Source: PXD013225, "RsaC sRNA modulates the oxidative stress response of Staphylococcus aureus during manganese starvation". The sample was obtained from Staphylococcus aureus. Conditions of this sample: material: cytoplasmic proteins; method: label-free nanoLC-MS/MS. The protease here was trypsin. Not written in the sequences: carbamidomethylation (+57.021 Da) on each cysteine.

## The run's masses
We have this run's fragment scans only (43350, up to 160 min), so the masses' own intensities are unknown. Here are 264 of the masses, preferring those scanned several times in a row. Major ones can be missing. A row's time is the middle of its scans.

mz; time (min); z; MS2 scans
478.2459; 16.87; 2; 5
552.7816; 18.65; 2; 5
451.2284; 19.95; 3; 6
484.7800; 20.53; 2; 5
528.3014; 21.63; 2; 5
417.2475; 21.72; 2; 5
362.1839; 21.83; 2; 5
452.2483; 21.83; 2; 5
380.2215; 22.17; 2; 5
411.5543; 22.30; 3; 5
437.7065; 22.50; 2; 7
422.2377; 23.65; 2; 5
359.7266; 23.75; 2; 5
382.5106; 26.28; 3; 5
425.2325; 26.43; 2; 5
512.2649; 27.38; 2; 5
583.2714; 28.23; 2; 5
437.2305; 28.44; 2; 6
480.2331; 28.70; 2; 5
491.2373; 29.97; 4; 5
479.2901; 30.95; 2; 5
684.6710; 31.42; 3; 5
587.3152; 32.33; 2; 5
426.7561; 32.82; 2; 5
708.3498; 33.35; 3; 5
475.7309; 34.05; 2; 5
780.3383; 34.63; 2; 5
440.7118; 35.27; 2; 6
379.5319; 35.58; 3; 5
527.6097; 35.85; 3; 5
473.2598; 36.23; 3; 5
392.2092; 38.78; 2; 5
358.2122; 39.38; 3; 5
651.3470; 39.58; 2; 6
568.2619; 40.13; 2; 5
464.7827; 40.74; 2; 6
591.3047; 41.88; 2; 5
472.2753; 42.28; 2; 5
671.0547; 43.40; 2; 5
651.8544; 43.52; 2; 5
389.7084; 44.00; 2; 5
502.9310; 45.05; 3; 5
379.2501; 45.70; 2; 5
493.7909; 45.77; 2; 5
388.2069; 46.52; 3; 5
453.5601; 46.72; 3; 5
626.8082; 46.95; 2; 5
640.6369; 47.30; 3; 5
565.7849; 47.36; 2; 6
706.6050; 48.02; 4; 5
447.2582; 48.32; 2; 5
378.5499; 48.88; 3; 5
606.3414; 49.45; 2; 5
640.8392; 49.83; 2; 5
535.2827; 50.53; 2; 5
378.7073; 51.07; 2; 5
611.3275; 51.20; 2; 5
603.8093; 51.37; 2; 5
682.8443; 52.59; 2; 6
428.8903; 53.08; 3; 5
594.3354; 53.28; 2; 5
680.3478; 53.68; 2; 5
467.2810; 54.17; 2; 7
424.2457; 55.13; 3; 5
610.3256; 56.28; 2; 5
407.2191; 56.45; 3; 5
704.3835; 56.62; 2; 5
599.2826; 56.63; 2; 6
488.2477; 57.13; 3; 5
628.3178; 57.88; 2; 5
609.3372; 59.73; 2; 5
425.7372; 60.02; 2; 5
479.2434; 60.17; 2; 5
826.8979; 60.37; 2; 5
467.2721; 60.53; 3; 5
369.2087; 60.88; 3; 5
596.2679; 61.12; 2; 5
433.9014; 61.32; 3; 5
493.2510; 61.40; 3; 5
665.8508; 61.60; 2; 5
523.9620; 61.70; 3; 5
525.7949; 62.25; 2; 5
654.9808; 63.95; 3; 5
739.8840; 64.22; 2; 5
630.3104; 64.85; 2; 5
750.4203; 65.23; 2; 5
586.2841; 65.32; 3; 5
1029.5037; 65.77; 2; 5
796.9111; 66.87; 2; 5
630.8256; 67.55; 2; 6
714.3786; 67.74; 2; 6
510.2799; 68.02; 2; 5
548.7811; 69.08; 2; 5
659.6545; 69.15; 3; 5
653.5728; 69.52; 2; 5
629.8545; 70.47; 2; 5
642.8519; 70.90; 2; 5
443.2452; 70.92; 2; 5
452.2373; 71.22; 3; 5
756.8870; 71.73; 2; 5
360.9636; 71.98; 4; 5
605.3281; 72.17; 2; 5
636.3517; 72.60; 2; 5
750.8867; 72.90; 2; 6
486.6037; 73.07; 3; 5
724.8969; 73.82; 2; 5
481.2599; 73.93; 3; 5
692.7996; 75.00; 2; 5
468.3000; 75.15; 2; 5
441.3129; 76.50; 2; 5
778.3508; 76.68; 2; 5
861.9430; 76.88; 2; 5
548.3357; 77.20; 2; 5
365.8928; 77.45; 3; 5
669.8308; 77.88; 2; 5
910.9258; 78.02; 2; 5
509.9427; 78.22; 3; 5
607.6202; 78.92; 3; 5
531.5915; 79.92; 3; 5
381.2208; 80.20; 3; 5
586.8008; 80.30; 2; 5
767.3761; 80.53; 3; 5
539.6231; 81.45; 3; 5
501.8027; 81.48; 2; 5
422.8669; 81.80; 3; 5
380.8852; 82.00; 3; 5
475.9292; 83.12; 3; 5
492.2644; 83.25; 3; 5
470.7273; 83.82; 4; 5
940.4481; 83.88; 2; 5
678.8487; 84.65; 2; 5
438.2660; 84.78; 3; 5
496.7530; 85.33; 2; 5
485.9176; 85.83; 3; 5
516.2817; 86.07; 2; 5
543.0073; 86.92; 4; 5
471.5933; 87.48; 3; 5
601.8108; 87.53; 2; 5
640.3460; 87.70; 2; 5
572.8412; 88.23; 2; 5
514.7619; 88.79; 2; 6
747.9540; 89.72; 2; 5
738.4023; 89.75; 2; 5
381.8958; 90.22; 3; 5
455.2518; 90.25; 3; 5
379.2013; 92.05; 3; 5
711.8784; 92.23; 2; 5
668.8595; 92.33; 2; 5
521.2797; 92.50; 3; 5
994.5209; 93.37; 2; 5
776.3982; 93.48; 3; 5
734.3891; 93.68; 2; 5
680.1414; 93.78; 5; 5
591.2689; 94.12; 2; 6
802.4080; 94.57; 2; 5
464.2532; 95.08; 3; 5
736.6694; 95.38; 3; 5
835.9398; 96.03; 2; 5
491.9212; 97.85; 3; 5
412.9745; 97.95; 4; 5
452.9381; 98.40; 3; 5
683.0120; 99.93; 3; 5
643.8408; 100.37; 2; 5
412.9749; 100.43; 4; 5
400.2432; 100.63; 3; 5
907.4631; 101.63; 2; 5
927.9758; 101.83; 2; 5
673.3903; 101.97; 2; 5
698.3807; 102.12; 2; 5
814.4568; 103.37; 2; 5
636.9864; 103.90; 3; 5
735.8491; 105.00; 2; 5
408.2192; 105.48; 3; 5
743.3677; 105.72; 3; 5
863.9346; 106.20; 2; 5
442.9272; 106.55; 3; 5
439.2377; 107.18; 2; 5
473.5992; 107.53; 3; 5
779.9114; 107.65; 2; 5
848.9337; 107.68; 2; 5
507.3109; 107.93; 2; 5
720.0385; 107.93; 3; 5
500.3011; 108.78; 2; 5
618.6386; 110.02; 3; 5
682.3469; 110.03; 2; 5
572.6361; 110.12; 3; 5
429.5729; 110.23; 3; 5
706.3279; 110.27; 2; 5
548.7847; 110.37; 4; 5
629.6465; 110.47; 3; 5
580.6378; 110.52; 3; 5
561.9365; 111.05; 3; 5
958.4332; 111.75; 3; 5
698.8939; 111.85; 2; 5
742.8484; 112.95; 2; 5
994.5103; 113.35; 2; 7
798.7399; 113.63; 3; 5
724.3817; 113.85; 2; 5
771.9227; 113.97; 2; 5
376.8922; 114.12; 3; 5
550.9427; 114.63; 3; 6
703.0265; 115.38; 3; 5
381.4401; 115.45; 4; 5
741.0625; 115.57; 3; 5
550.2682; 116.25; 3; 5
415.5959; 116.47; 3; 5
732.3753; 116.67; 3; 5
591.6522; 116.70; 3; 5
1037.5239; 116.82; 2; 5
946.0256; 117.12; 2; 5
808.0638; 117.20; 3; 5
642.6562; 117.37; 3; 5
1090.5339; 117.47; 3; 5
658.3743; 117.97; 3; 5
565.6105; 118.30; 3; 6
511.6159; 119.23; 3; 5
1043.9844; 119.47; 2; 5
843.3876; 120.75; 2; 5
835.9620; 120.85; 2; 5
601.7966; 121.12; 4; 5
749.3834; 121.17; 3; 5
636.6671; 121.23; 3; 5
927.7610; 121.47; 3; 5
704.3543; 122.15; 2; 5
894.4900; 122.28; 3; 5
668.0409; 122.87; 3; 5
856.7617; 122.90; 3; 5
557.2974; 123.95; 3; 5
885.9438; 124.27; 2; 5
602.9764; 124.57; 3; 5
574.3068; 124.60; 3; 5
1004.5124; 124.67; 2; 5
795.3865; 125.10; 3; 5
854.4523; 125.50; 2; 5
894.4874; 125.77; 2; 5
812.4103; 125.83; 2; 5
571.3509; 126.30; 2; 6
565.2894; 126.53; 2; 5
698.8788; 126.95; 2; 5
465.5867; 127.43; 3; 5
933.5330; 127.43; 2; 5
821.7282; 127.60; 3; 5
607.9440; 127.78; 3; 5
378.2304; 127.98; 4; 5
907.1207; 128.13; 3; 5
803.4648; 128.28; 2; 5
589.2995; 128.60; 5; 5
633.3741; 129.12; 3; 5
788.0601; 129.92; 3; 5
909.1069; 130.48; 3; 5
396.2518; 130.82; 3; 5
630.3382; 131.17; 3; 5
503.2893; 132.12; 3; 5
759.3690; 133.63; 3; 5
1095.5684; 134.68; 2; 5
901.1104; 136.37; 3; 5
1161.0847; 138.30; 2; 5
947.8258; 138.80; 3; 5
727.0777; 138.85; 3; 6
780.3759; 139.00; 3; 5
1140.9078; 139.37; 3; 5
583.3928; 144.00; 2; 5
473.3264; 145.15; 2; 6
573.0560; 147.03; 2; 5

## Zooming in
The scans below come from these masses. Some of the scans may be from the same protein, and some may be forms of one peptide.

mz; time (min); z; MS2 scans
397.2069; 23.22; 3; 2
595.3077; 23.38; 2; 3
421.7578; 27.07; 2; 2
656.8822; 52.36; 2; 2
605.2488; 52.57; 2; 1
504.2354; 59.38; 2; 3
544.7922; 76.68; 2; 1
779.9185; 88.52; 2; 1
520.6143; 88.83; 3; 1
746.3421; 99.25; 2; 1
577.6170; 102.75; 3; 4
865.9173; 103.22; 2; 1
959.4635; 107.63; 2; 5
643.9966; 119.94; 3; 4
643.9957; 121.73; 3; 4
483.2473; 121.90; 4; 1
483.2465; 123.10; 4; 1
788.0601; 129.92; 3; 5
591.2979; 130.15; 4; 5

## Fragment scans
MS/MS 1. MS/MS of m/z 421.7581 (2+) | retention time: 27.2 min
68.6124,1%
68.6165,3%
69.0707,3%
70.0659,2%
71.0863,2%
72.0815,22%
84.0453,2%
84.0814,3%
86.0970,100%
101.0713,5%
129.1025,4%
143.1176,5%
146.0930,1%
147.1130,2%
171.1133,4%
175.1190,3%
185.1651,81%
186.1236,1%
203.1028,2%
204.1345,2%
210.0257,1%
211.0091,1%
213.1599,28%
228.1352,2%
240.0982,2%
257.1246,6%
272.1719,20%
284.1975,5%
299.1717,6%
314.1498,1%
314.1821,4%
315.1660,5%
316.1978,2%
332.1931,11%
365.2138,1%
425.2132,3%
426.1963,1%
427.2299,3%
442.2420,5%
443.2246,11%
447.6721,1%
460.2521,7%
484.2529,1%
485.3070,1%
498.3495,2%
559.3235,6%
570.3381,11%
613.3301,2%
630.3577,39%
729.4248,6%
Likeliest peptide: IVAVQQGK (very strong, 99%)
Protein: Pyridoxal 5'-phosphate synthase subunit PdxT (pdxT, Q99W83)
Ion assignments:
147.1130: y1
204.1345: y2
332.1931: y3
460.2521: y4
559.3235: y5
630.3577: y6
729.4248: y7
365.2138: y7²⁺
213.1599: b2
284.1975: b3
129.1025: y1-H2O
186.1236: y2-H2O
314.1821: y3-H2O
315.1660: y3-NH3
442.2420: y4-H2O
443.2246: y4-NH3
613.3301: y6-NH3
185.1651: a2
143.1176: int. VA-CO
171.1133: int. VA
228.1352: int. VQ
257.1246: int. QQ
299.1717: int. AVQ
427.2299: int. AVQQ
72.0815: immonium V
84.0453: immonium Q-NH3
84.0814: immonium K-NH3
86.0970: immonium L/I
101.0713: immonium Q

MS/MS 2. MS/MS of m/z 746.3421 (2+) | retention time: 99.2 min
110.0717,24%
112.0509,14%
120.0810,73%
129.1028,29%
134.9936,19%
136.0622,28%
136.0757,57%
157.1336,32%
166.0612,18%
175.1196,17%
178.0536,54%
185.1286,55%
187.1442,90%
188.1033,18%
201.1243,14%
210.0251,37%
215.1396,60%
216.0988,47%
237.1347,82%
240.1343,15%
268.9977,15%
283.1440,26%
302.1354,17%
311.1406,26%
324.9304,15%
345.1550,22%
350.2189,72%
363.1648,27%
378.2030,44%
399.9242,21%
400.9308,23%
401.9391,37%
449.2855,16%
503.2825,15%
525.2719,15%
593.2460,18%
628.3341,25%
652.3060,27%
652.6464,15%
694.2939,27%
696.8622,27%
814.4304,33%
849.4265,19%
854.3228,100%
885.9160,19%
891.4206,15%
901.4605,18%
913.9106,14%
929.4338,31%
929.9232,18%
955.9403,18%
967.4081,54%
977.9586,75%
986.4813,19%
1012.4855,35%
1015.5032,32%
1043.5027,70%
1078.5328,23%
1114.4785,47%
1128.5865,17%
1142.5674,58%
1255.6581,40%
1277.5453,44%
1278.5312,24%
Likeliest peptide: TIYFICTGNSCR (very strong, 99%)
Protein: Arsenate reductase (arsC_1, A0A1D4TEH3)
Ion assignments:
175.1196: y1
593.2460: y5
694.2939: y6
854.3228: y7
967.4081: y8
1114.4785: y9
1277.5453: y10
215.1396: b2
378.2030: b3
525.2719: b4
187.1442: a2
120.0810: immonium F
136.0757: immonium Y
Likely co-fragmented peptide: VHLVGHSMGGQTIR [z=2] - b2 237.1347, b3 350.2189, b4 449.2855, y8 849.4265, y9 986.4813, y10 1043.5027, y12 1255.6581

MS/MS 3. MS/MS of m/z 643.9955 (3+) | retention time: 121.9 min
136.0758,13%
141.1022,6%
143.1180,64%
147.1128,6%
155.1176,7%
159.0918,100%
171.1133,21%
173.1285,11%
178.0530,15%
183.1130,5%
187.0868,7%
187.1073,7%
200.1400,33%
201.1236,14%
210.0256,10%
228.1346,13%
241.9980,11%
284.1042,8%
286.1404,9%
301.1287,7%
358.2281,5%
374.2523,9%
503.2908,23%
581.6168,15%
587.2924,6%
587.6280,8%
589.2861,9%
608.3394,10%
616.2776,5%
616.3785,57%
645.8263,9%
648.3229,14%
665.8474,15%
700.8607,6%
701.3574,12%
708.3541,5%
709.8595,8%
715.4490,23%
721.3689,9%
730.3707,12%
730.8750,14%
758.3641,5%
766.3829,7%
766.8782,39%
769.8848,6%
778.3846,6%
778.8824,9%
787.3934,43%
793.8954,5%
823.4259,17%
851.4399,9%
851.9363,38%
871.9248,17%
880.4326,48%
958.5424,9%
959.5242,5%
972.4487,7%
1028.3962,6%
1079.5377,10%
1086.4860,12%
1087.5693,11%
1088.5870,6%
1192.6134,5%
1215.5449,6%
Likeliest peptide: GLWNEDKENEVIERAK (very strong, 99%)
Protein: Pyruvate dehydrogenase E1 component subunit alpha (pdhA, P60089)
Ion assignments:
147.1128: y1
374.2523: y3
503.2908: y4
616.3785: y5
715.4490: y6
358.2281: y6²⁺
958.5424: y8
1087.5693: y9
608.3394: y10²⁺
665.8474: y11²⁺
730.3707: y12²⁺
787.3934: y13²⁺
880.4326: y14²⁺
587.2924: y14³⁺
171.1133: b2
972.4487: b8
1086.4860: b9
1215.5449: b10
200.1400: y2-H2O
201.1236: y2-NH3
721.3689: y12-H2O²⁺
778.3846: y13-H2O²⁺
778.8824: y13-NH3²⁺
871.9248: y14-NH3²⁺
143.1180: a2
301.1287: int. WN
159.0918: immonium W
587.6280: y14³⁺+i
730.8750: y12²⁺+i

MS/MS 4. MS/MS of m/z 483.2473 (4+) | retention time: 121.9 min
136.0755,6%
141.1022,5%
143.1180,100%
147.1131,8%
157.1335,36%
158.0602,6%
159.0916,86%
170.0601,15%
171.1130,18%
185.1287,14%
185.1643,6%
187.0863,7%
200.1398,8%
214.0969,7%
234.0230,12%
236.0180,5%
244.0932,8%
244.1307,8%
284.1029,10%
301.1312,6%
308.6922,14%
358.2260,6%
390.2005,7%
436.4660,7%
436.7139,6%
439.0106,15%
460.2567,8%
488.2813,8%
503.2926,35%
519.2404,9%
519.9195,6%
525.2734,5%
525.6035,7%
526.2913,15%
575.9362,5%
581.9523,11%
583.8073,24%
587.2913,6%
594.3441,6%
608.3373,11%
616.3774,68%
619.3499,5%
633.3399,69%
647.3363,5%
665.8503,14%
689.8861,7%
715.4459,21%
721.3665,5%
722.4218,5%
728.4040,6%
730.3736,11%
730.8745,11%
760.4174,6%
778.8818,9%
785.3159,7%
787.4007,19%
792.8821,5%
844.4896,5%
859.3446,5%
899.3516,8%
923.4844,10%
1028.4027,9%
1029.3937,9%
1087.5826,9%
The same neutral mass as scan 3, in a different charge state and at about the same time. Shared peaks include that scan's y6, y6²⁺, y9, y10²⁺, y11²⁺, y12²⁺, y13²⁺ and y14³⁺.
Likeliest peptide: GLWNEDKENEVIERAK (very strong, 99%)
Protein: Pyruvate dehydrogenase E1 component subunit alpha (pdhA, P60089)
Ion assignments:
147.1131: y1
503.2926: y4
616.3774: y5
308.6922: y5²⁺
715.4459: y6
358.2260: y6²⁺
844.4896: y7
1087.5826: y9
608.3373: y10²⁺
665.8503: y11²⁺
730.3736: y12²⁺
787.4007: y13²⁺
587.2913: y14³⁺
171.1130: b2
200.1398: y2-H2O
721.3665: y12-H2O²⁺
778.8818: y13-NH3²⁺
143.1180: a2
244.0932: int. NE
244.1307: int. DK
301.1312: int. WN
159.0916: immonium W
730.8745: y12²⁺+i
Likely co-fragmented peptide: ALVDKYLKEAGDK [z=3] - b2 185.1287, y4 390.2005, y5 519.2404, y6 647.3363, y7 760.4174, y8 923.4844

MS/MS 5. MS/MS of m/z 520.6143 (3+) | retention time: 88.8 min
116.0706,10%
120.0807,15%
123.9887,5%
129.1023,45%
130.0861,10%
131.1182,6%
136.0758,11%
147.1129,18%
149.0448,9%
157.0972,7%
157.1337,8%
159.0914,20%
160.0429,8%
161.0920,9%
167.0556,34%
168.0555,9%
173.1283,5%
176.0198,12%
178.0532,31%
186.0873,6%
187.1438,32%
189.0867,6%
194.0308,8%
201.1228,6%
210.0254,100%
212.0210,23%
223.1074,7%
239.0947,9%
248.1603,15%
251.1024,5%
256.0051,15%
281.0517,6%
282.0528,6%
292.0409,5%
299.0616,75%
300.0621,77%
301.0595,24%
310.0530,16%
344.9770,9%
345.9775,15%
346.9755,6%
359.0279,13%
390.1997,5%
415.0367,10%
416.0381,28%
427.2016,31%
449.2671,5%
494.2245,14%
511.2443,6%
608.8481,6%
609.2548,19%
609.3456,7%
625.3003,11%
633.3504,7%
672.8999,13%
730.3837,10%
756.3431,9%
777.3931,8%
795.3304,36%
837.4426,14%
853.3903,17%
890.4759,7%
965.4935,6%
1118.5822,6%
Likeliest peptide: VGQGVDILCKVNEK with an M+1 precursor (strong, 90%)
Protein: Pyridoxal 5'-phosphate synthase subunit PdxT (pdxT, Q99W83)
Ion assignments:
147.1129: y1
390.1997: y3
777.3931: y6
890.4759: y7
1118.5822: y9
730.3837: y13²⁺
157.0972: b2
130.0861: y1-NH3
129.1023: a2

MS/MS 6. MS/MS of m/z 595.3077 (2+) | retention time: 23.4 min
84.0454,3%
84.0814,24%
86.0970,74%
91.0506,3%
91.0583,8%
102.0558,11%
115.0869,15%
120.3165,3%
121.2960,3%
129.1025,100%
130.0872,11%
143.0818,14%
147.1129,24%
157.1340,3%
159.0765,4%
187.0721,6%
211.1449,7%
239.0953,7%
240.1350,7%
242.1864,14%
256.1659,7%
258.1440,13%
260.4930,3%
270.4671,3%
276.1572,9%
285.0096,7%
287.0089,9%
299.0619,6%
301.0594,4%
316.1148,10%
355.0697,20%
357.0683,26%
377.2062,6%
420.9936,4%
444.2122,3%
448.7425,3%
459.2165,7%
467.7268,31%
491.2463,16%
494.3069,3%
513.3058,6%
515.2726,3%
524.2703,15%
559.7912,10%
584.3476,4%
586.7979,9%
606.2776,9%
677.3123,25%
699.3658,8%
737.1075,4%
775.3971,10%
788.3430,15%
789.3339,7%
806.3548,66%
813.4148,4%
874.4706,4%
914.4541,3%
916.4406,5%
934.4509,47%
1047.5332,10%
Likeliest peptide: AAIKEADNTEK (very strong, 99%)
Protein: Pyruvate dehydrogenase E1 component subunit alpha (pdhA, P60089)
Ion assignments:
147.1129: y1
276.1572: y2
377.2062: y3
491.2463: y4
606.2776: y5
677.3123: y6
806.3548: y7
934.4509: y8
467.7268: y8²⁺
1047.5332: y9
524.2703: y9²⁺
559.7912: y10²⁺
143.0818: b2
256.1659: b3
513.3058: b5
584.3476: b6
699.3658: b7
813.4148: b8
914.4541: b9
129.1025: y1-H2O
130.0872: y1-NH3
258.1440: y2-H2O
788.3430: y7-H2O
789.3339: y7-NH3
916.4406: y8-H2O
459.2165: y8-NH3²⁺
515.2726: y9-H2O²⁺
115.0869: a2
586.7979: parent-NH3²⁺
159.0765: int. AD-CO
187.0721: int. AD
242.1864: int. IK
316.1148: int. EAD
444.2122: int. KEAD
84.0454: immonium E-H2O
84.0814: immonium K-NH3
86.0970: immonium L/I
102.0558: immonium E

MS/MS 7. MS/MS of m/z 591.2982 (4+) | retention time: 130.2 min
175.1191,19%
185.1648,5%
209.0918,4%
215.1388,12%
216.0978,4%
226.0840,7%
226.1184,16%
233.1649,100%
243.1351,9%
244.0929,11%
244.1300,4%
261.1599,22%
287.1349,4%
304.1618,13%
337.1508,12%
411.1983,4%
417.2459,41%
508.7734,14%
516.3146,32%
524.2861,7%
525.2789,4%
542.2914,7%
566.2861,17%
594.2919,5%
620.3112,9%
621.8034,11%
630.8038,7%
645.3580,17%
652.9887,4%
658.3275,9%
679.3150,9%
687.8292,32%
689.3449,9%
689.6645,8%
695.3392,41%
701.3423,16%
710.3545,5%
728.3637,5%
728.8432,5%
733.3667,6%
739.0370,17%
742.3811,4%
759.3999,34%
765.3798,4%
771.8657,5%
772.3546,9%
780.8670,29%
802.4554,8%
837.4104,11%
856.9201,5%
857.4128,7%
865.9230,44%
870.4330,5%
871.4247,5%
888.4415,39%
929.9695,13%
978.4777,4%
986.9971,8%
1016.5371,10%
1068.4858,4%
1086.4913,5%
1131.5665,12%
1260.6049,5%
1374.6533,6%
Likeliest peptide: FLENKGLWNEDKENEVIER (very strong, 99%)
Protein: Pyruvate dehydrogenase E1 component subunit alpha (pdhA, P60089)
Ion assignments:
175.1191: y1
304.1618: y2
417.2459: y3
516.3146: y4
645.3580: y5
759.3999: y6
888.4415: y7
1016.5371: y8
508.7734: y8²⁺
1131.5665: y9
566.2861: y9²⁺
1260.6049: y10
630.8038: y10²⁺
1374.6533: y11
687.8292: y11²⁺
780.8670: y12²⁺
837.4104: y13²⁺
865.9230: y14²⁺
929.9695: y15²⁺
620.3112: y15³⁺
986.9971: y16²⁺
658.3275: y16³⁺
701.3423: y17³⁺
739.0370: y18³⁺
261.1599: b2
287.1349: y2-NH3
742.3811: y6-NH3
870.4330: y7-H2O
871.4247: y7-NH3
621.8034: y10-H2O²⁺
679.3150: y11-NH3²⁺
771.8657: y12-H2O²⁺
772.3546: y12-NH3²⁺
856.9201: y14-H2O²⁺
857.4128: y14-NH3²⁺
978.4777: y16-NH3²⁺
233.1649: a2
215.1388: int. LE-CO
216.0978: int. EN-CO
226.0840: int. EN-H2O
243.1351: int. LE
244.0929: int. EN
244.1300: int. DK

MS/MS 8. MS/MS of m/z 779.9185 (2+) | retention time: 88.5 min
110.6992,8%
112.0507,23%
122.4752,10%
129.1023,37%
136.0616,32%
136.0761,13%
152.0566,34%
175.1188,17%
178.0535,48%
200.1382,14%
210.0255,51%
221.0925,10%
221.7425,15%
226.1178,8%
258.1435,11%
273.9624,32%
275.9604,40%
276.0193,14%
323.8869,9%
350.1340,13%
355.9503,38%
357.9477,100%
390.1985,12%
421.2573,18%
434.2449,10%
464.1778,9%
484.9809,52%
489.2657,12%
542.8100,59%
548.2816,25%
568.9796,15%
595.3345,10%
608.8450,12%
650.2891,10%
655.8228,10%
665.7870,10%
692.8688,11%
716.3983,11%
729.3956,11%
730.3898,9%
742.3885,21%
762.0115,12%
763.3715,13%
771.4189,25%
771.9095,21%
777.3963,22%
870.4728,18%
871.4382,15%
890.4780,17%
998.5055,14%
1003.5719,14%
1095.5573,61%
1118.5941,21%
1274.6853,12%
Likeliest peptide: VGQGVDILCKVNEK (very strong, 99%)
Protein: Pyridoxal 5'-phosphate synthase subunit PdxT (pdxT, Q99W83)
Ion assignments:
390.1985: y3
489.2657: y4
777.3963: y6
890.4780: y7
1003.5719: y8
1118.5941: y9
1274.6853: y11
730.3898: y13²⁺
258.1435: y2-H2O
692.8688: y12-H2O²⁺
129.1023: a2
771.4189: parent-NH3²⁺
Likely co-fragmented peptide: YGENPQQSAYFVR [z=2] - y1 175.1188, b2 221.0925, b3 350.1340, y3 421.2573, b4 464.1778, y6 742.3885, y8 998.5055, y9 1095.5573

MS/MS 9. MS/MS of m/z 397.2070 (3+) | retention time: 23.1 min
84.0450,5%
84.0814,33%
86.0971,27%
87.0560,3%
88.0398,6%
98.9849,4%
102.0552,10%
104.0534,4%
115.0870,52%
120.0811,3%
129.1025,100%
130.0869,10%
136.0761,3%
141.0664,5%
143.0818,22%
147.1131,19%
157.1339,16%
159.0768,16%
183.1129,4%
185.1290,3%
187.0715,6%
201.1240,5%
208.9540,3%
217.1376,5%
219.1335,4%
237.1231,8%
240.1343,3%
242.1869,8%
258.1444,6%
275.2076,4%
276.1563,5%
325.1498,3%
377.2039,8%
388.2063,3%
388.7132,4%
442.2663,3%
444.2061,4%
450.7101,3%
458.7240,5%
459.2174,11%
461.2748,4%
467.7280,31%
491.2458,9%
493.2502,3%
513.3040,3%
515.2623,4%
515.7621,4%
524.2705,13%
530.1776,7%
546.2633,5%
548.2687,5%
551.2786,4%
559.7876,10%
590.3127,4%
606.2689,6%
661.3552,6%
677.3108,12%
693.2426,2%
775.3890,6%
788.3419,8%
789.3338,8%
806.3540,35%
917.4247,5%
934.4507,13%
Same neutral mass as scan 6, in a different charge state and at about the same time. Recurring here: that scan's y4, y5, y6, y7, y8, y8²⁺, y9²⁺ and y10²⁺.
Likeliest peptide: AAIKEADNTEK (very strong, 99%)
Protein: Pyruvate dehydrogenase E1 component subunit alpha (pdhA, P60089)
Ion assignments:
147.1131: y1
276.1563: y2
377.2039: y3
491.2458: y4
606.2689: y5
677.3108: y6
806.3540: y7
934.4507: y8
467.7280: y8²⁺
524.2705: y9²⁺
559.7876: y10²⁺
143.0818: b2
513.3040: b5
129.1025: y1-H2O
130.0869: y1-NH3
258.1444: y2-H2O
237.1231: y4-H2O²⁺
788.3419: y7-H2O
789.3338: y7-NH3
917.4247: y8-NH3
458.7240: y8-H2O²⁺
459.2174: y8-NH3²⁺
515.2623: y9-H2O²⁺
515.7621: y9-NH3²⁺
551.2786: y10-NH3²⁺
115.0870: a2
157.1339: int. AI-CO
159.0768: int. AD-CO
185.1290: int. AI
187.0715: int. AD
242.1869: int. IK
442.2663: int. AIKE
444.2061: int. KEAD
84.0450: immonium E-H2O
84.0814: immonium K-NH3
86.0971: immonium L/I
87.0560: immonium N
88.0398: immonium D
102.0552: immonium E

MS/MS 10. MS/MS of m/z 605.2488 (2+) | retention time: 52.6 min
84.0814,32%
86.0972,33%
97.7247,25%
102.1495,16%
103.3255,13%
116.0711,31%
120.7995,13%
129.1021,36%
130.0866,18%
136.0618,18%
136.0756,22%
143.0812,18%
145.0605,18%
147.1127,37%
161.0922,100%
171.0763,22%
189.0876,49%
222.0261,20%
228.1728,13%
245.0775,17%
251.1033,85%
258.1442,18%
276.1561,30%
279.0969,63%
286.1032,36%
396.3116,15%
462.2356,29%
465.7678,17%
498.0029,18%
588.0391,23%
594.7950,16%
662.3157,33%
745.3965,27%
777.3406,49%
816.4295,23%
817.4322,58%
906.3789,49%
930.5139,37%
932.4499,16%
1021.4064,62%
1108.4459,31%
Likeliest peptide: TSDEDAEWEK (very strong, 99%)
Protein: Pyruvate dehydrogenase E1 component subunit alpha (pdhA, P60089)
Ion assignments:
147.1127: y1
276.1561: y2
462.2356: y3
662.3157: y5
777.3406: y6
906.3789: y7
1021.4064: y8
1108.4459: y9
189.0876: b2
129.1021: y1-H2O
130.0866: y1-NH3
258.1442: y2-H2O
171.0763: b2-H2O
286.1032: b3-H2O
161.0922: a2
245.0775: int. DE
84.0814: immonium K-NH3

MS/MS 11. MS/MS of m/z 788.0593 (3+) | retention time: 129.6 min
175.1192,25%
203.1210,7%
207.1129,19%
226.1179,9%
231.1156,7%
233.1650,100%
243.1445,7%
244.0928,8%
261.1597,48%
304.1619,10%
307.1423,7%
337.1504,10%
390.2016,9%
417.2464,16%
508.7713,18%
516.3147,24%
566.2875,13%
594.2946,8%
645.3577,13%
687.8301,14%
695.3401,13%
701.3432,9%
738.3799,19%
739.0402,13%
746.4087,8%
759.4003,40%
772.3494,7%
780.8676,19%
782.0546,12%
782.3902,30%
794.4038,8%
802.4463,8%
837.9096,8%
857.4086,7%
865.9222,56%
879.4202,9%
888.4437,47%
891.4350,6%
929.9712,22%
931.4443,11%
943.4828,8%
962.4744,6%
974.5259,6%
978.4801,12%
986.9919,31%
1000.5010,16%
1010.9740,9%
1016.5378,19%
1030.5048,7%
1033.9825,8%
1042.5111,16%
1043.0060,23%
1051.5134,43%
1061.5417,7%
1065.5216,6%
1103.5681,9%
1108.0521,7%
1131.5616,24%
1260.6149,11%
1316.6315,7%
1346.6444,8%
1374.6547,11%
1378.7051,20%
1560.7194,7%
Same neutral mass as scan 7, in a different charge state. Shared peaks include scan 7's y11, y11²⁺, y12²⁺, y14²⁺, y15²⁺, y16²⁺, y17³⁺ and y18³⁺.
Likeliest peptide: FLENKGLWNEDKENEVIER (very strong, 99%)
Protein: Pyruvate dehydrogenase E1 component subunit alpha (pdhA, P60089)
Ion assignments:
175.1192: y1
304.1619: y2
417.2464: y3
516.3147: y4
645.3577: y5
759.4003: y6
888.4437: y7
1016.5378: y8
508.7713: y8²⁺
1131.5616: y9
566.2875: y9²⁺
1260.6149: y10
1374.6547: y11
687.8301: y11²⁺
1560.7194: y12
780.8676: y12²⁺
865.9222: y14²⁺
929.9712: y15²⁺
986.9919: y16²⁺
1051.5134: y17²⁺
701.3432: y17³⁺
1108.0521: y18²⁺
739.0402: y18³⁺
261.1597: b2
390.2016: b3
802.4463: b7
1346.6444: b11
772.3494: y12-NH3²⁺
857.4086: y14-NH3²⁺
978.4801: y16-NH3²⁺
1042.5111: y17-H2O²⁺
1043.0060: y17-NH3²⁺
233.1650: a2
782.0546: parent-H2O³⁺
782.3902: parent-NH3³⁺
243.1445: int. NK
244.0928: int. EN

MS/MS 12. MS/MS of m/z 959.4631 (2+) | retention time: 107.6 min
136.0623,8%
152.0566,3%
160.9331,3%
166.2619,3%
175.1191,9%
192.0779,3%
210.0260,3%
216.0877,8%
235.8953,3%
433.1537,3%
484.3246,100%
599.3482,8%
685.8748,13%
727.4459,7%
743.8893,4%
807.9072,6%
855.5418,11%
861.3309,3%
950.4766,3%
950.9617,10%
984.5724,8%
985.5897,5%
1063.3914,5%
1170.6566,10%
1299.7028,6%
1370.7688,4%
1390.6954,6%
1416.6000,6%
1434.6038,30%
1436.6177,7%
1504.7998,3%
Compared with scan 10, the neutral mass is about 708.43 Da heavier. Moved by the same mass: scan 10's y1 to 855.5418 (y7 here), y2 to 984.5724 (y8 here), y3 to 1170.6566 (y9 here).
Likeliest peptide: TSDEDAEWEKKDPLVR (very strong, 99%)
Protein: Pyruvate dehydrogenase E1 component subunit alpha (pdhA, P60089)
Ion assignments:
175.1191: y1
484.3246: y4
599.3482: y5
727.4459: y6
855.5418: y7
984.5724: y8
1170.6566: y9
1299.7028: y10
685.8748: y11²⁺
807.9072: y13²⁺
433.1537: b4
1063.3914: b9
1434.6038: b12
1416.6000: b12-H2O
950.9617: parent-NH3²⁺

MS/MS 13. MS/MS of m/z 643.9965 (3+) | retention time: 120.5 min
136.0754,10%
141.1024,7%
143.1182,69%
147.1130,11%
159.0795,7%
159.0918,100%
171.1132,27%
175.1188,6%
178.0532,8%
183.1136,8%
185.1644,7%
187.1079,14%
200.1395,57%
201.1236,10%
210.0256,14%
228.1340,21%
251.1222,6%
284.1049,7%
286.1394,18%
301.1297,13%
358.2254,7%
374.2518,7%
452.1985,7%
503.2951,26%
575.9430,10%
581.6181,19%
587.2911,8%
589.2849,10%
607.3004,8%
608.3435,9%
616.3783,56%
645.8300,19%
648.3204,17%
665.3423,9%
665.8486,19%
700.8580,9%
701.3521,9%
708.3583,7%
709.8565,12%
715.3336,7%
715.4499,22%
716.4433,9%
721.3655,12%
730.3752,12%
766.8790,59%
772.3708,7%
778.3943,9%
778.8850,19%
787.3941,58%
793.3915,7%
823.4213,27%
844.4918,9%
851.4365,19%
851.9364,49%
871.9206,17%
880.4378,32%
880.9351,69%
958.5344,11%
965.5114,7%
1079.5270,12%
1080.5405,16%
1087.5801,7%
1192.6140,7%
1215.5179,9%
Same precursor as scan 3. Shared peaks include that scan's y8, y9, y10²⁺, y11²⁺, y12²⁺, y13²⁺, y14²⁺ and y14³⁺.
Likeliest peptide: GLWNEDKENEVIERAK (very strong, 99%)
Protein: Pyruvate dehydrogenase E1 component subunit alpha (pdhA, P60089)
Ion assignments:
147.1130: y1
374.2518: y3
503.2951: y4
616.3783: y5
715.4499: y6
358.2254: y6²⁺
844.4918: y7
958.5344: y8
1087.5801: y9
608.3435: y10²⁺
665.8486: y11²⁺
730.3752: y12²⁺
787.3941: y13²⁺
880.4378: y14²⁺
587.2911: y14³⁺
171.1132: b2
1215.5179: b10
200.1395: y2-H2O
201.1236: y2-NH3
721.3655: y12-H2O²⁺
778.3943: y13-H2O²⁺
778.8850: y13-NH3²⁺
871.9206: y14-NH3²⁺
143.1182: a2
301.1297: int. WN
159.0918: immonium W

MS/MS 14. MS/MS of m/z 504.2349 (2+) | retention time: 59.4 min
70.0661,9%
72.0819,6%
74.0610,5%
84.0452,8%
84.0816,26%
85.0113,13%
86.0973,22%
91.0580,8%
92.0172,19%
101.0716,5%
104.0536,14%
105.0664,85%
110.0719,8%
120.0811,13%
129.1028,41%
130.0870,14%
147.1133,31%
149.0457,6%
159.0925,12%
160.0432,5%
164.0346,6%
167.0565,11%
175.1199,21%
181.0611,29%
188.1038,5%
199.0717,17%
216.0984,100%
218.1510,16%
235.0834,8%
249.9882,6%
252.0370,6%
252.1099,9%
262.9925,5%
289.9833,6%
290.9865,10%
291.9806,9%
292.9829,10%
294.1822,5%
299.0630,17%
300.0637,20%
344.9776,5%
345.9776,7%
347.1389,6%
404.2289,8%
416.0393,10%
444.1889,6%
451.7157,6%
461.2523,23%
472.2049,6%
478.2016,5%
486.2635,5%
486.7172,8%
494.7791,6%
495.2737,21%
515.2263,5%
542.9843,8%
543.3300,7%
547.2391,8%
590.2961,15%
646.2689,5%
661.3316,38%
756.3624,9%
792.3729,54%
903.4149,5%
Likeliest peptide: SQMAEGWAK (very strong, 99%)
Protein: Arsenate reductase (arsC_1, A0A1D4TEH3)
Ion assignments:
147.1133: y1
218.1510: y2
404.2289: y3
461.2523: y4
590.2961: y5
661.3316: y6
792.3729: y7
216.0984: b2
347.1389: b3
129.1028: y1-H2O
130.0870: y1-NH3
451.7157: y8-H2O²⁺
199.0717: b2-NH3
188.1038: a2
444.1889: int. AEGW
84.0452: immonium E-H2O
84.0816: immonium K-NH3
101.0716: immonium Q
104.0536: immonium M
159.0925: immonium W

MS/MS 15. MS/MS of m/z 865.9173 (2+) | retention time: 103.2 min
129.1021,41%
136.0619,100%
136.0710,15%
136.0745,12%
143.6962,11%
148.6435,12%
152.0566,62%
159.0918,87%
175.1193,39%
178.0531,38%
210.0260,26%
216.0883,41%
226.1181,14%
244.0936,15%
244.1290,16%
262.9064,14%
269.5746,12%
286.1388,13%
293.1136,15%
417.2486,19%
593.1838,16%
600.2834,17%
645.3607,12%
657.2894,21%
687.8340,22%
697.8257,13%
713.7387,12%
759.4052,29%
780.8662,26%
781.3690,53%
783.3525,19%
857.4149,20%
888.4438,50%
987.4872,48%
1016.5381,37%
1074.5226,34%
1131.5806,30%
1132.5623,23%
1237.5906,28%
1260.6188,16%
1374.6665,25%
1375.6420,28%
Compared with scan 4, the neutral mass is about 199.14 Da lighter. Shifted by that mass, divided by the ion's charge: that scan's y5 to 417.2486 (y3 here), y7 to 645.3607 (y5 here), y9 to 888.4438 (y7 here), y13²⁺ to 687.8340 (y11²⁺ here).
Likeliest peptide: GLWNEDKENEVIER (very strong, 99%)
Protein: Pyruvate dehydrogenase E1 component subunit alpha (pdhA, P60089)
Ion assignments:
175.1193: y1
417.2486: y3
645.3607: y5
759.4052: y6
888.4438: y7
1016.5381: y8
1131.5806: y9
1260.6188: y10
1374.6665: y11
687.8340: y11²⁺
780.8662: y12²⁺
600.2834: b5
857.4149: parent-NH3²⁺
159.0918: immonium W

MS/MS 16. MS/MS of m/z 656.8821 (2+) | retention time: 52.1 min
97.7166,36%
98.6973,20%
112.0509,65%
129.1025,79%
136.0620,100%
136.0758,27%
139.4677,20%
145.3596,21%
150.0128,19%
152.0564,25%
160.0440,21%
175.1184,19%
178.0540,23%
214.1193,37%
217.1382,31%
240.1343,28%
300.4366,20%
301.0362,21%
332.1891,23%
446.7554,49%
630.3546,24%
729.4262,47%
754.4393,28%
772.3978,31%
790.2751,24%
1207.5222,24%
Relative to scan 1, this peptide measures about 470.25 Da heavier. Recurring here: that scan's y3, y6 and y7. Shifted by that mass: that scan's b3 to 754.4393 (b7 here).
Likeliest peptide: VNEKIVAVQQGK (strong, 90%)
Protein: Pyridoxal 5'-phosphate synthase subunit PdxT (pdxT, Q99W83)
Ion assignments:
332.1891: y3
630.3546: y6
729.4262: y7
214.1193: b2
754.4393: b7
129.1025: y1-H2O

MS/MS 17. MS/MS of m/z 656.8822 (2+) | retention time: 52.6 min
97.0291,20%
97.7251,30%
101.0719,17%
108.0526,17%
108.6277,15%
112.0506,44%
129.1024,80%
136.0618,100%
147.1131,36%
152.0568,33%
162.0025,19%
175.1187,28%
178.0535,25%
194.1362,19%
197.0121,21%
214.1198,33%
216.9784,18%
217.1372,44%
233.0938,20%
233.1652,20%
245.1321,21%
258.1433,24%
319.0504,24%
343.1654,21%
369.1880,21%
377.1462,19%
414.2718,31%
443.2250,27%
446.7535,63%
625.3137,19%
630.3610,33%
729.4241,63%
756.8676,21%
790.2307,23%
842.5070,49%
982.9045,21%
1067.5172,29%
Same precursor as scan 16 and at about the same time. Shared peaks include scan 16's b2, y6 and y7.
Likeliest peptide: VNEKIVAVQQGK (very strong, 99%)
Protein: Pyridoxal 5'-phosphate synthase subunit PdxT (pdxT, Q99W83)
Ion assignments:
147.1131: y1
630.3610: y6
729.4241: y7
842.5070: y8
214.1198: b2
343.1654: b3
129.1024: y1-H2O
443.2250: y4-NH3
101.0719: immonium Q

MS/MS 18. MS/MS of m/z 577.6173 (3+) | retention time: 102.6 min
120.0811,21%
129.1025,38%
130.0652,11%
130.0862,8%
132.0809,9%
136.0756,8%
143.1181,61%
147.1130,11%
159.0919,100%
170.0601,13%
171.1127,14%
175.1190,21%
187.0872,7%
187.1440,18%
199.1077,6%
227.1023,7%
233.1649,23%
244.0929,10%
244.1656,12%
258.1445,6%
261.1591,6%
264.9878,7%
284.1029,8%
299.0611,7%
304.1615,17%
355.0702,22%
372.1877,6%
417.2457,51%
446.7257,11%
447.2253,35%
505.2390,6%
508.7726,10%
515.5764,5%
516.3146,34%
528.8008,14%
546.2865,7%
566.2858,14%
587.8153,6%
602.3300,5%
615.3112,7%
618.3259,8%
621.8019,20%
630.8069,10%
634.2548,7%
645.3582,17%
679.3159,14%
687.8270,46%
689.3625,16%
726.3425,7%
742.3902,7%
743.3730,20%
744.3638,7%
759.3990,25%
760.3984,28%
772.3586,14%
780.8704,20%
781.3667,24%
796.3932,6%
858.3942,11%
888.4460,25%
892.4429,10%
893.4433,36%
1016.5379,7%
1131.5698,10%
Same neutral mass as scan 15, at another charge. Shared peaks include scan 15's y3, y5, y6, y7, y8, y9, y11²⁺ and y12²⁺.
Likeliest peptide: GLWNEDKENEVIER (very strong, 99%)
Protein: Pyruvate dehydrogenase E1 component subunit alpha (pdhA, P60089)
Ion assignments:
175.1190: y1
304.1615: y2
417.2457: y3
516.3146: y4
645.3582: y5
759.3990: y6
888.4460: y7
1016.5379: y8
508.7726: y8²⁺
1131.5698: y9
566.2858: y9²⁺
630.8069: y10²⁺
687.8270: y11²⁺
780.8704: y12²⁺
171.1127: b2
621.8019: y10-H2O²⁺
679.3159: y11-NH3²⁺
772.3586: y12-NH3²⁺
143.1181: a2
244.0929: int. NE
258.1445: int. KE
372.1877: int. KEN
159.0919: immonium W
781.3667: y12²⁺+i

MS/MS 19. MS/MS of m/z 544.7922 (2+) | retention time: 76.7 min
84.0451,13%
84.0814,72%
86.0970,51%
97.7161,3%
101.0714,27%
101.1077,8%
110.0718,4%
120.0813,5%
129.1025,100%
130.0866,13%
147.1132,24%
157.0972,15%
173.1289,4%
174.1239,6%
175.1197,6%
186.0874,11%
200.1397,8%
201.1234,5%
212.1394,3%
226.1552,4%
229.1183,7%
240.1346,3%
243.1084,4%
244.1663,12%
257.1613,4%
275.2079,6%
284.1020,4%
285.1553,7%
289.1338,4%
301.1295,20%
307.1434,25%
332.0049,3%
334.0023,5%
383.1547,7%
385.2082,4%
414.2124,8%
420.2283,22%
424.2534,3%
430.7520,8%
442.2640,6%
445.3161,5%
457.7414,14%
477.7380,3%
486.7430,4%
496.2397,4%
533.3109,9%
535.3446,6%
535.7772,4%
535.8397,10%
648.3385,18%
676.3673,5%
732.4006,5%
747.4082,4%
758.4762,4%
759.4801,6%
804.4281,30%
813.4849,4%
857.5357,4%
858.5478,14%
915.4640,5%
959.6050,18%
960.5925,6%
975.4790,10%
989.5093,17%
Compared with scan 8, this peptide measures about 470.25 Da lighter. Moved by the same mass: scan 8's y6 to 307.1434 (y2 here), y7 to 420.2283 (y3 here), y8 to 533.3109 (y4 here), y9 to 648.3385 (y5 here), y11 to 804.4281 (y7 here).
Likeliest peptide: VGQGVDILCK (very strong, 99%)
Protein: Pyridoxal 5'-phosphate synthase subunit PdxT (pdxT, Q99W83)
Ion assignments:
147.1132: y1
307.1434: y2
420.2283: y3
533.3109: y4
648.3385: y5
747.4082: y6
804.4281: y7
989.5093: y9
157.0972: b2
285.1553: b3
130.0866: y1-NH3
289.1338: y2-H2O
915.4640: y8-NH3
457.7414: y8-H2O²⁺
486.7430: y9-NH3²⁺
129.1025: a2
257.1613: a3
186.0874: int. GQ
201.1234: int. DI-CO
229.1183: int. DI
243.1084: int. GQG
385.2082: int. GVDI
84.0451: immonium Q-NH3
84.0814: immonium K-NH3
86.0970: immonium L/I
101.0714: immonium Q
101.1077: immonium K

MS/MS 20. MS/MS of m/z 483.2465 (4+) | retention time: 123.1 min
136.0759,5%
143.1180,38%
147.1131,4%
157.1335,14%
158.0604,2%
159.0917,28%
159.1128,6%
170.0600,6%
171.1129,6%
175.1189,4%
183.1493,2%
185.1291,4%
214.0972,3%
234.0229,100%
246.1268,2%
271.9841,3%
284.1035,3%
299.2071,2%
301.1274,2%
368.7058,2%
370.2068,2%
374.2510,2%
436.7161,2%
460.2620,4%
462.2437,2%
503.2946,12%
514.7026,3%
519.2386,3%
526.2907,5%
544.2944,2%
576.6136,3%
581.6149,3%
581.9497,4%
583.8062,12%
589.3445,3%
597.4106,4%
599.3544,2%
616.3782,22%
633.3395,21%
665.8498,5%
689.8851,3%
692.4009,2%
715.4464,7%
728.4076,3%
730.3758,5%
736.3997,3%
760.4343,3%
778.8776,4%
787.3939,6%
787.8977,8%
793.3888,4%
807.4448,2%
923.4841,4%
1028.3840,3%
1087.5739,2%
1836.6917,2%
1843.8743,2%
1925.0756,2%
Same precursor as scan 4. The peaks in common include scan 4's y1, y4, y5, y6, y9, y11²⁺, y12²⁺ and y13²⁺.
Likeliest peptide: GLWNEDKENEVIERAK (very strong, 99%)
Protein: Pyruvate dehydrogenase E1 component subunit alpha (pdhA, P60089)
Ion assignments:
147.1131: y1
374.2510: y3
503.2946: y4
616.3782: y5
715.4464: y6
1087.5739: y9
544.2944: y9²⁺
665.8498: y11²⁺
730.3758: y12²⁺
787.3939: y13²⁺
171.1129: b2
599.3544: y5-NH3
143.1180: a2
159.0917: immonium W
787.8977: y13²⁺+i

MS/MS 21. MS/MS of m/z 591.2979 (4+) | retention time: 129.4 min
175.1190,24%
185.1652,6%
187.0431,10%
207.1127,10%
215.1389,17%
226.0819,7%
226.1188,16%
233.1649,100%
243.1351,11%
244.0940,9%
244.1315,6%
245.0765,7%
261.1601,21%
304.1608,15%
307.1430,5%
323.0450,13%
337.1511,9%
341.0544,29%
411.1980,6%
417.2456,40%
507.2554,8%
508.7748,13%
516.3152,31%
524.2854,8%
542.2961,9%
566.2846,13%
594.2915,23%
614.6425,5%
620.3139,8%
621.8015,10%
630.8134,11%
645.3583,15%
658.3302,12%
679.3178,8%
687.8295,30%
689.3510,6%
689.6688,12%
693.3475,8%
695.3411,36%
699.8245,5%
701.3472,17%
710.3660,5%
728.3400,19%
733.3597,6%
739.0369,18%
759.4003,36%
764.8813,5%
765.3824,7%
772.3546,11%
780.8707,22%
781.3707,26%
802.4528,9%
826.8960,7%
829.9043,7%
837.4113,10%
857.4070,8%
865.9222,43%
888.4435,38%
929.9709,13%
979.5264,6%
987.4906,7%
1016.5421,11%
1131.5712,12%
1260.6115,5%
The same precursor as scan 7. Shared peaks include that scan's y12²⁺, y13²⁺, y14²⁺, y15²⁺, y15³⁺, y16³⁺, y17³⁺ and y18³⁺.
Likeliest peptide: FLENKGLWNEDKENEVIER (very strong, 99%)
Protein: Pyruvate dehydrogenase E1 component subunit alpha (pdhA, P60089)
Ion assignments:
175.1190: y1
304.1608: y2
417.2456: y3
516.3152: y4
645.3583: y5
759.4003: y6
888.4435: y7
1016.5421: y8
508.7748: y8²⁺
1131.5712: y9
566.2846: y9²⁺
1260.6115: y10
630.8134: y10²⁺
687.8295: y11²⁺
780.8707: y12²⁺
837.4113: y13²⁺
865.9222: y14²⁺
929.9709: y15²⁺
620.3139: y15³⁺
658.3302: y16³⁺
701.3472: y17³⁺
739.0369: y18³⁺
261.1601: b2
802.4528: b7
621.8015: y10-H2O²⁺
679.3178: y11-NH3²⁺
772.3546: y12-NH3²⁺
857.4070: y14-NH3²⁺
233.1649: a2
215.1389: int. LE-CO
226.0819: int. EN-H2O
243.1351: int. LE
244.0940: int. EN
244.1315: int. DK
245.0765: int. ED
781.3707: y12²⁺+i

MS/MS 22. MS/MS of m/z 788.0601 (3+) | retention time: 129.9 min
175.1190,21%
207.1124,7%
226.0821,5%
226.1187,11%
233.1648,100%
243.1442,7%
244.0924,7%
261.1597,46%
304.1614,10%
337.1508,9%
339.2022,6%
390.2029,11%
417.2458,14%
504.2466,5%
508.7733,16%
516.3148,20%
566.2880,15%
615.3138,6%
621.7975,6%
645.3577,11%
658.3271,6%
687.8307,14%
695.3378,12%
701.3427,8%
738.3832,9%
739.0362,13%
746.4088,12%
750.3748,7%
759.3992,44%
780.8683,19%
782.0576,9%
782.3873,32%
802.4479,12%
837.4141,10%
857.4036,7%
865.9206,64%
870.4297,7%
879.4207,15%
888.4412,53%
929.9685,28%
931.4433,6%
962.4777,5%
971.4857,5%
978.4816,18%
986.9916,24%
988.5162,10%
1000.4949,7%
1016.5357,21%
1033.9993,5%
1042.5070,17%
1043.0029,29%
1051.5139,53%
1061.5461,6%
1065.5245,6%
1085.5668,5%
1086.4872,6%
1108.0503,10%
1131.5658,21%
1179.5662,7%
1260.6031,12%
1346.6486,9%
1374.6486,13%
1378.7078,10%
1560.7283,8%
Same precursor as scan 11 and at about the same time. Shared peaks include scan 11's y12²⁺, y14²⁺, y15²⁺, y16²⁺, y17²⁺, y17³⁺, y18²⁺ and y18³⁺.
Likeliest peptide: FLENKGLWNEDKENEVIER (very strong, 99%)
Protein: Pyruvate dehydrogenase E1 component subunit alpha (pdhA, P60089)
Ion assignments:
175.1190: y1
304.1614: y2
417.2458: y3
516.3148: y4
645.3577: y5
759.3992: y6
888.4412: y7
1016.5357: y8
508.7733: y8²⁺
1131.5658: y9
566.2880: y9²⁺
1260.6031: y10
1374.6486: y11
687.8307: y11²⁺
1560.7283: y12
780.8683: y12²⁺
837.4141: y13²⁺
865.9206: y14²⁺
929.9685: y15²⁺
986.9916: y16²⁺
658.3271: y16³⁺
1051.5139: y17²⁺
701.3427: y17³⁺
1108.0503: y18²⁺
739.0362: y18³⁺
261.1597: b2
390.2029: b3
504.2466: b4
802.4479: b7
988.5162: b8
1346.6486: b11
870.4297: y7-H2O
621.7975: y10-H2O²⁺
857.4036: y14-NH3²⁺
978.4816: y16-NH3²⁺
1042.5070: y17-H2O²⁺
1043.0029: y17-NH3²⁺
615.3138: b5-NH3
233.1648: a2
782.0576: parent-H2O³⁺
782.3873: parent-NH3³⁺
226.0821: int. EN-H2O
243.1442: int. NK
244.0924: int. EN

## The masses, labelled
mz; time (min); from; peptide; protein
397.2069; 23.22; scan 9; AAIKEADNTEK; pdhA
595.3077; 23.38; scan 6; AAIKEADNTEK; pdhA
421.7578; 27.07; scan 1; IVAVQQGK; pdxT
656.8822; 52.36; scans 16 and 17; VNEKIVAVQQGK; pdxT
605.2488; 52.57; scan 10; TSDEDAEWEK; pdhA
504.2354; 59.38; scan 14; SQMAEGWAK; Arsenate reductase (A0A1D4TEH3)
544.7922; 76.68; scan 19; VGQGVDILCK; pdxT
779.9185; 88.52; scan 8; VGQGVDILCKVNEK; pdxT
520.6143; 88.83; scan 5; VGQGVDILCKVNEK with an M+1 precursor; pdxT
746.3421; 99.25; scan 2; TIYFICTGNSCR; Arsenate reductase (A0A1D4TEH3)
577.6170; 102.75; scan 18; GLWNEDKENEVIER; pdhA
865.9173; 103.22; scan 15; GLWNEDKENEVIER; pdhA
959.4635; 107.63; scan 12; TSDEDAEWEKKDPLVR; pdhA
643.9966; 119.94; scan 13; GLWNEDKENEVIERAK; pdhA
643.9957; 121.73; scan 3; GLWNEDKENEVIERAK; pdhA
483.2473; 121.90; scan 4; GLWNEDKENEVIERAK; pdhA
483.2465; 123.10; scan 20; GLWNEDKENEVIERAK; pdhA
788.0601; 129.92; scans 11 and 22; FLENKGLWNEDKENEVIER; pdhA
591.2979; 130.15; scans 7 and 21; FLENKGLWNEDKENEVIER; pdhA

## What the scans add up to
- Scans 1, 5, 8, 16, 17 and 19: 4 peptides of Pyridoxal 5'-phosphate synthase subunit PdxT (pdxT, Q99W83). These scans cover residues 137-158 of its 186 residues.
- Scans 2 and 14: 2 peptides of Arsenate reductase (arsC_1, A0A1D4TEH3). These scans cover residues 5-25 of its 131 residues.
- Scans 3, 4, 6, 7, 9, 10, 11, 12, 13, 15, 18, 20, 21 and 22: 6 peptides of Pyruvate dehydrogenase E1 component subunit alpha (pdhA, P60089). These scans cover residues 285-300, 304-324 and 329-339 of its 370 residues.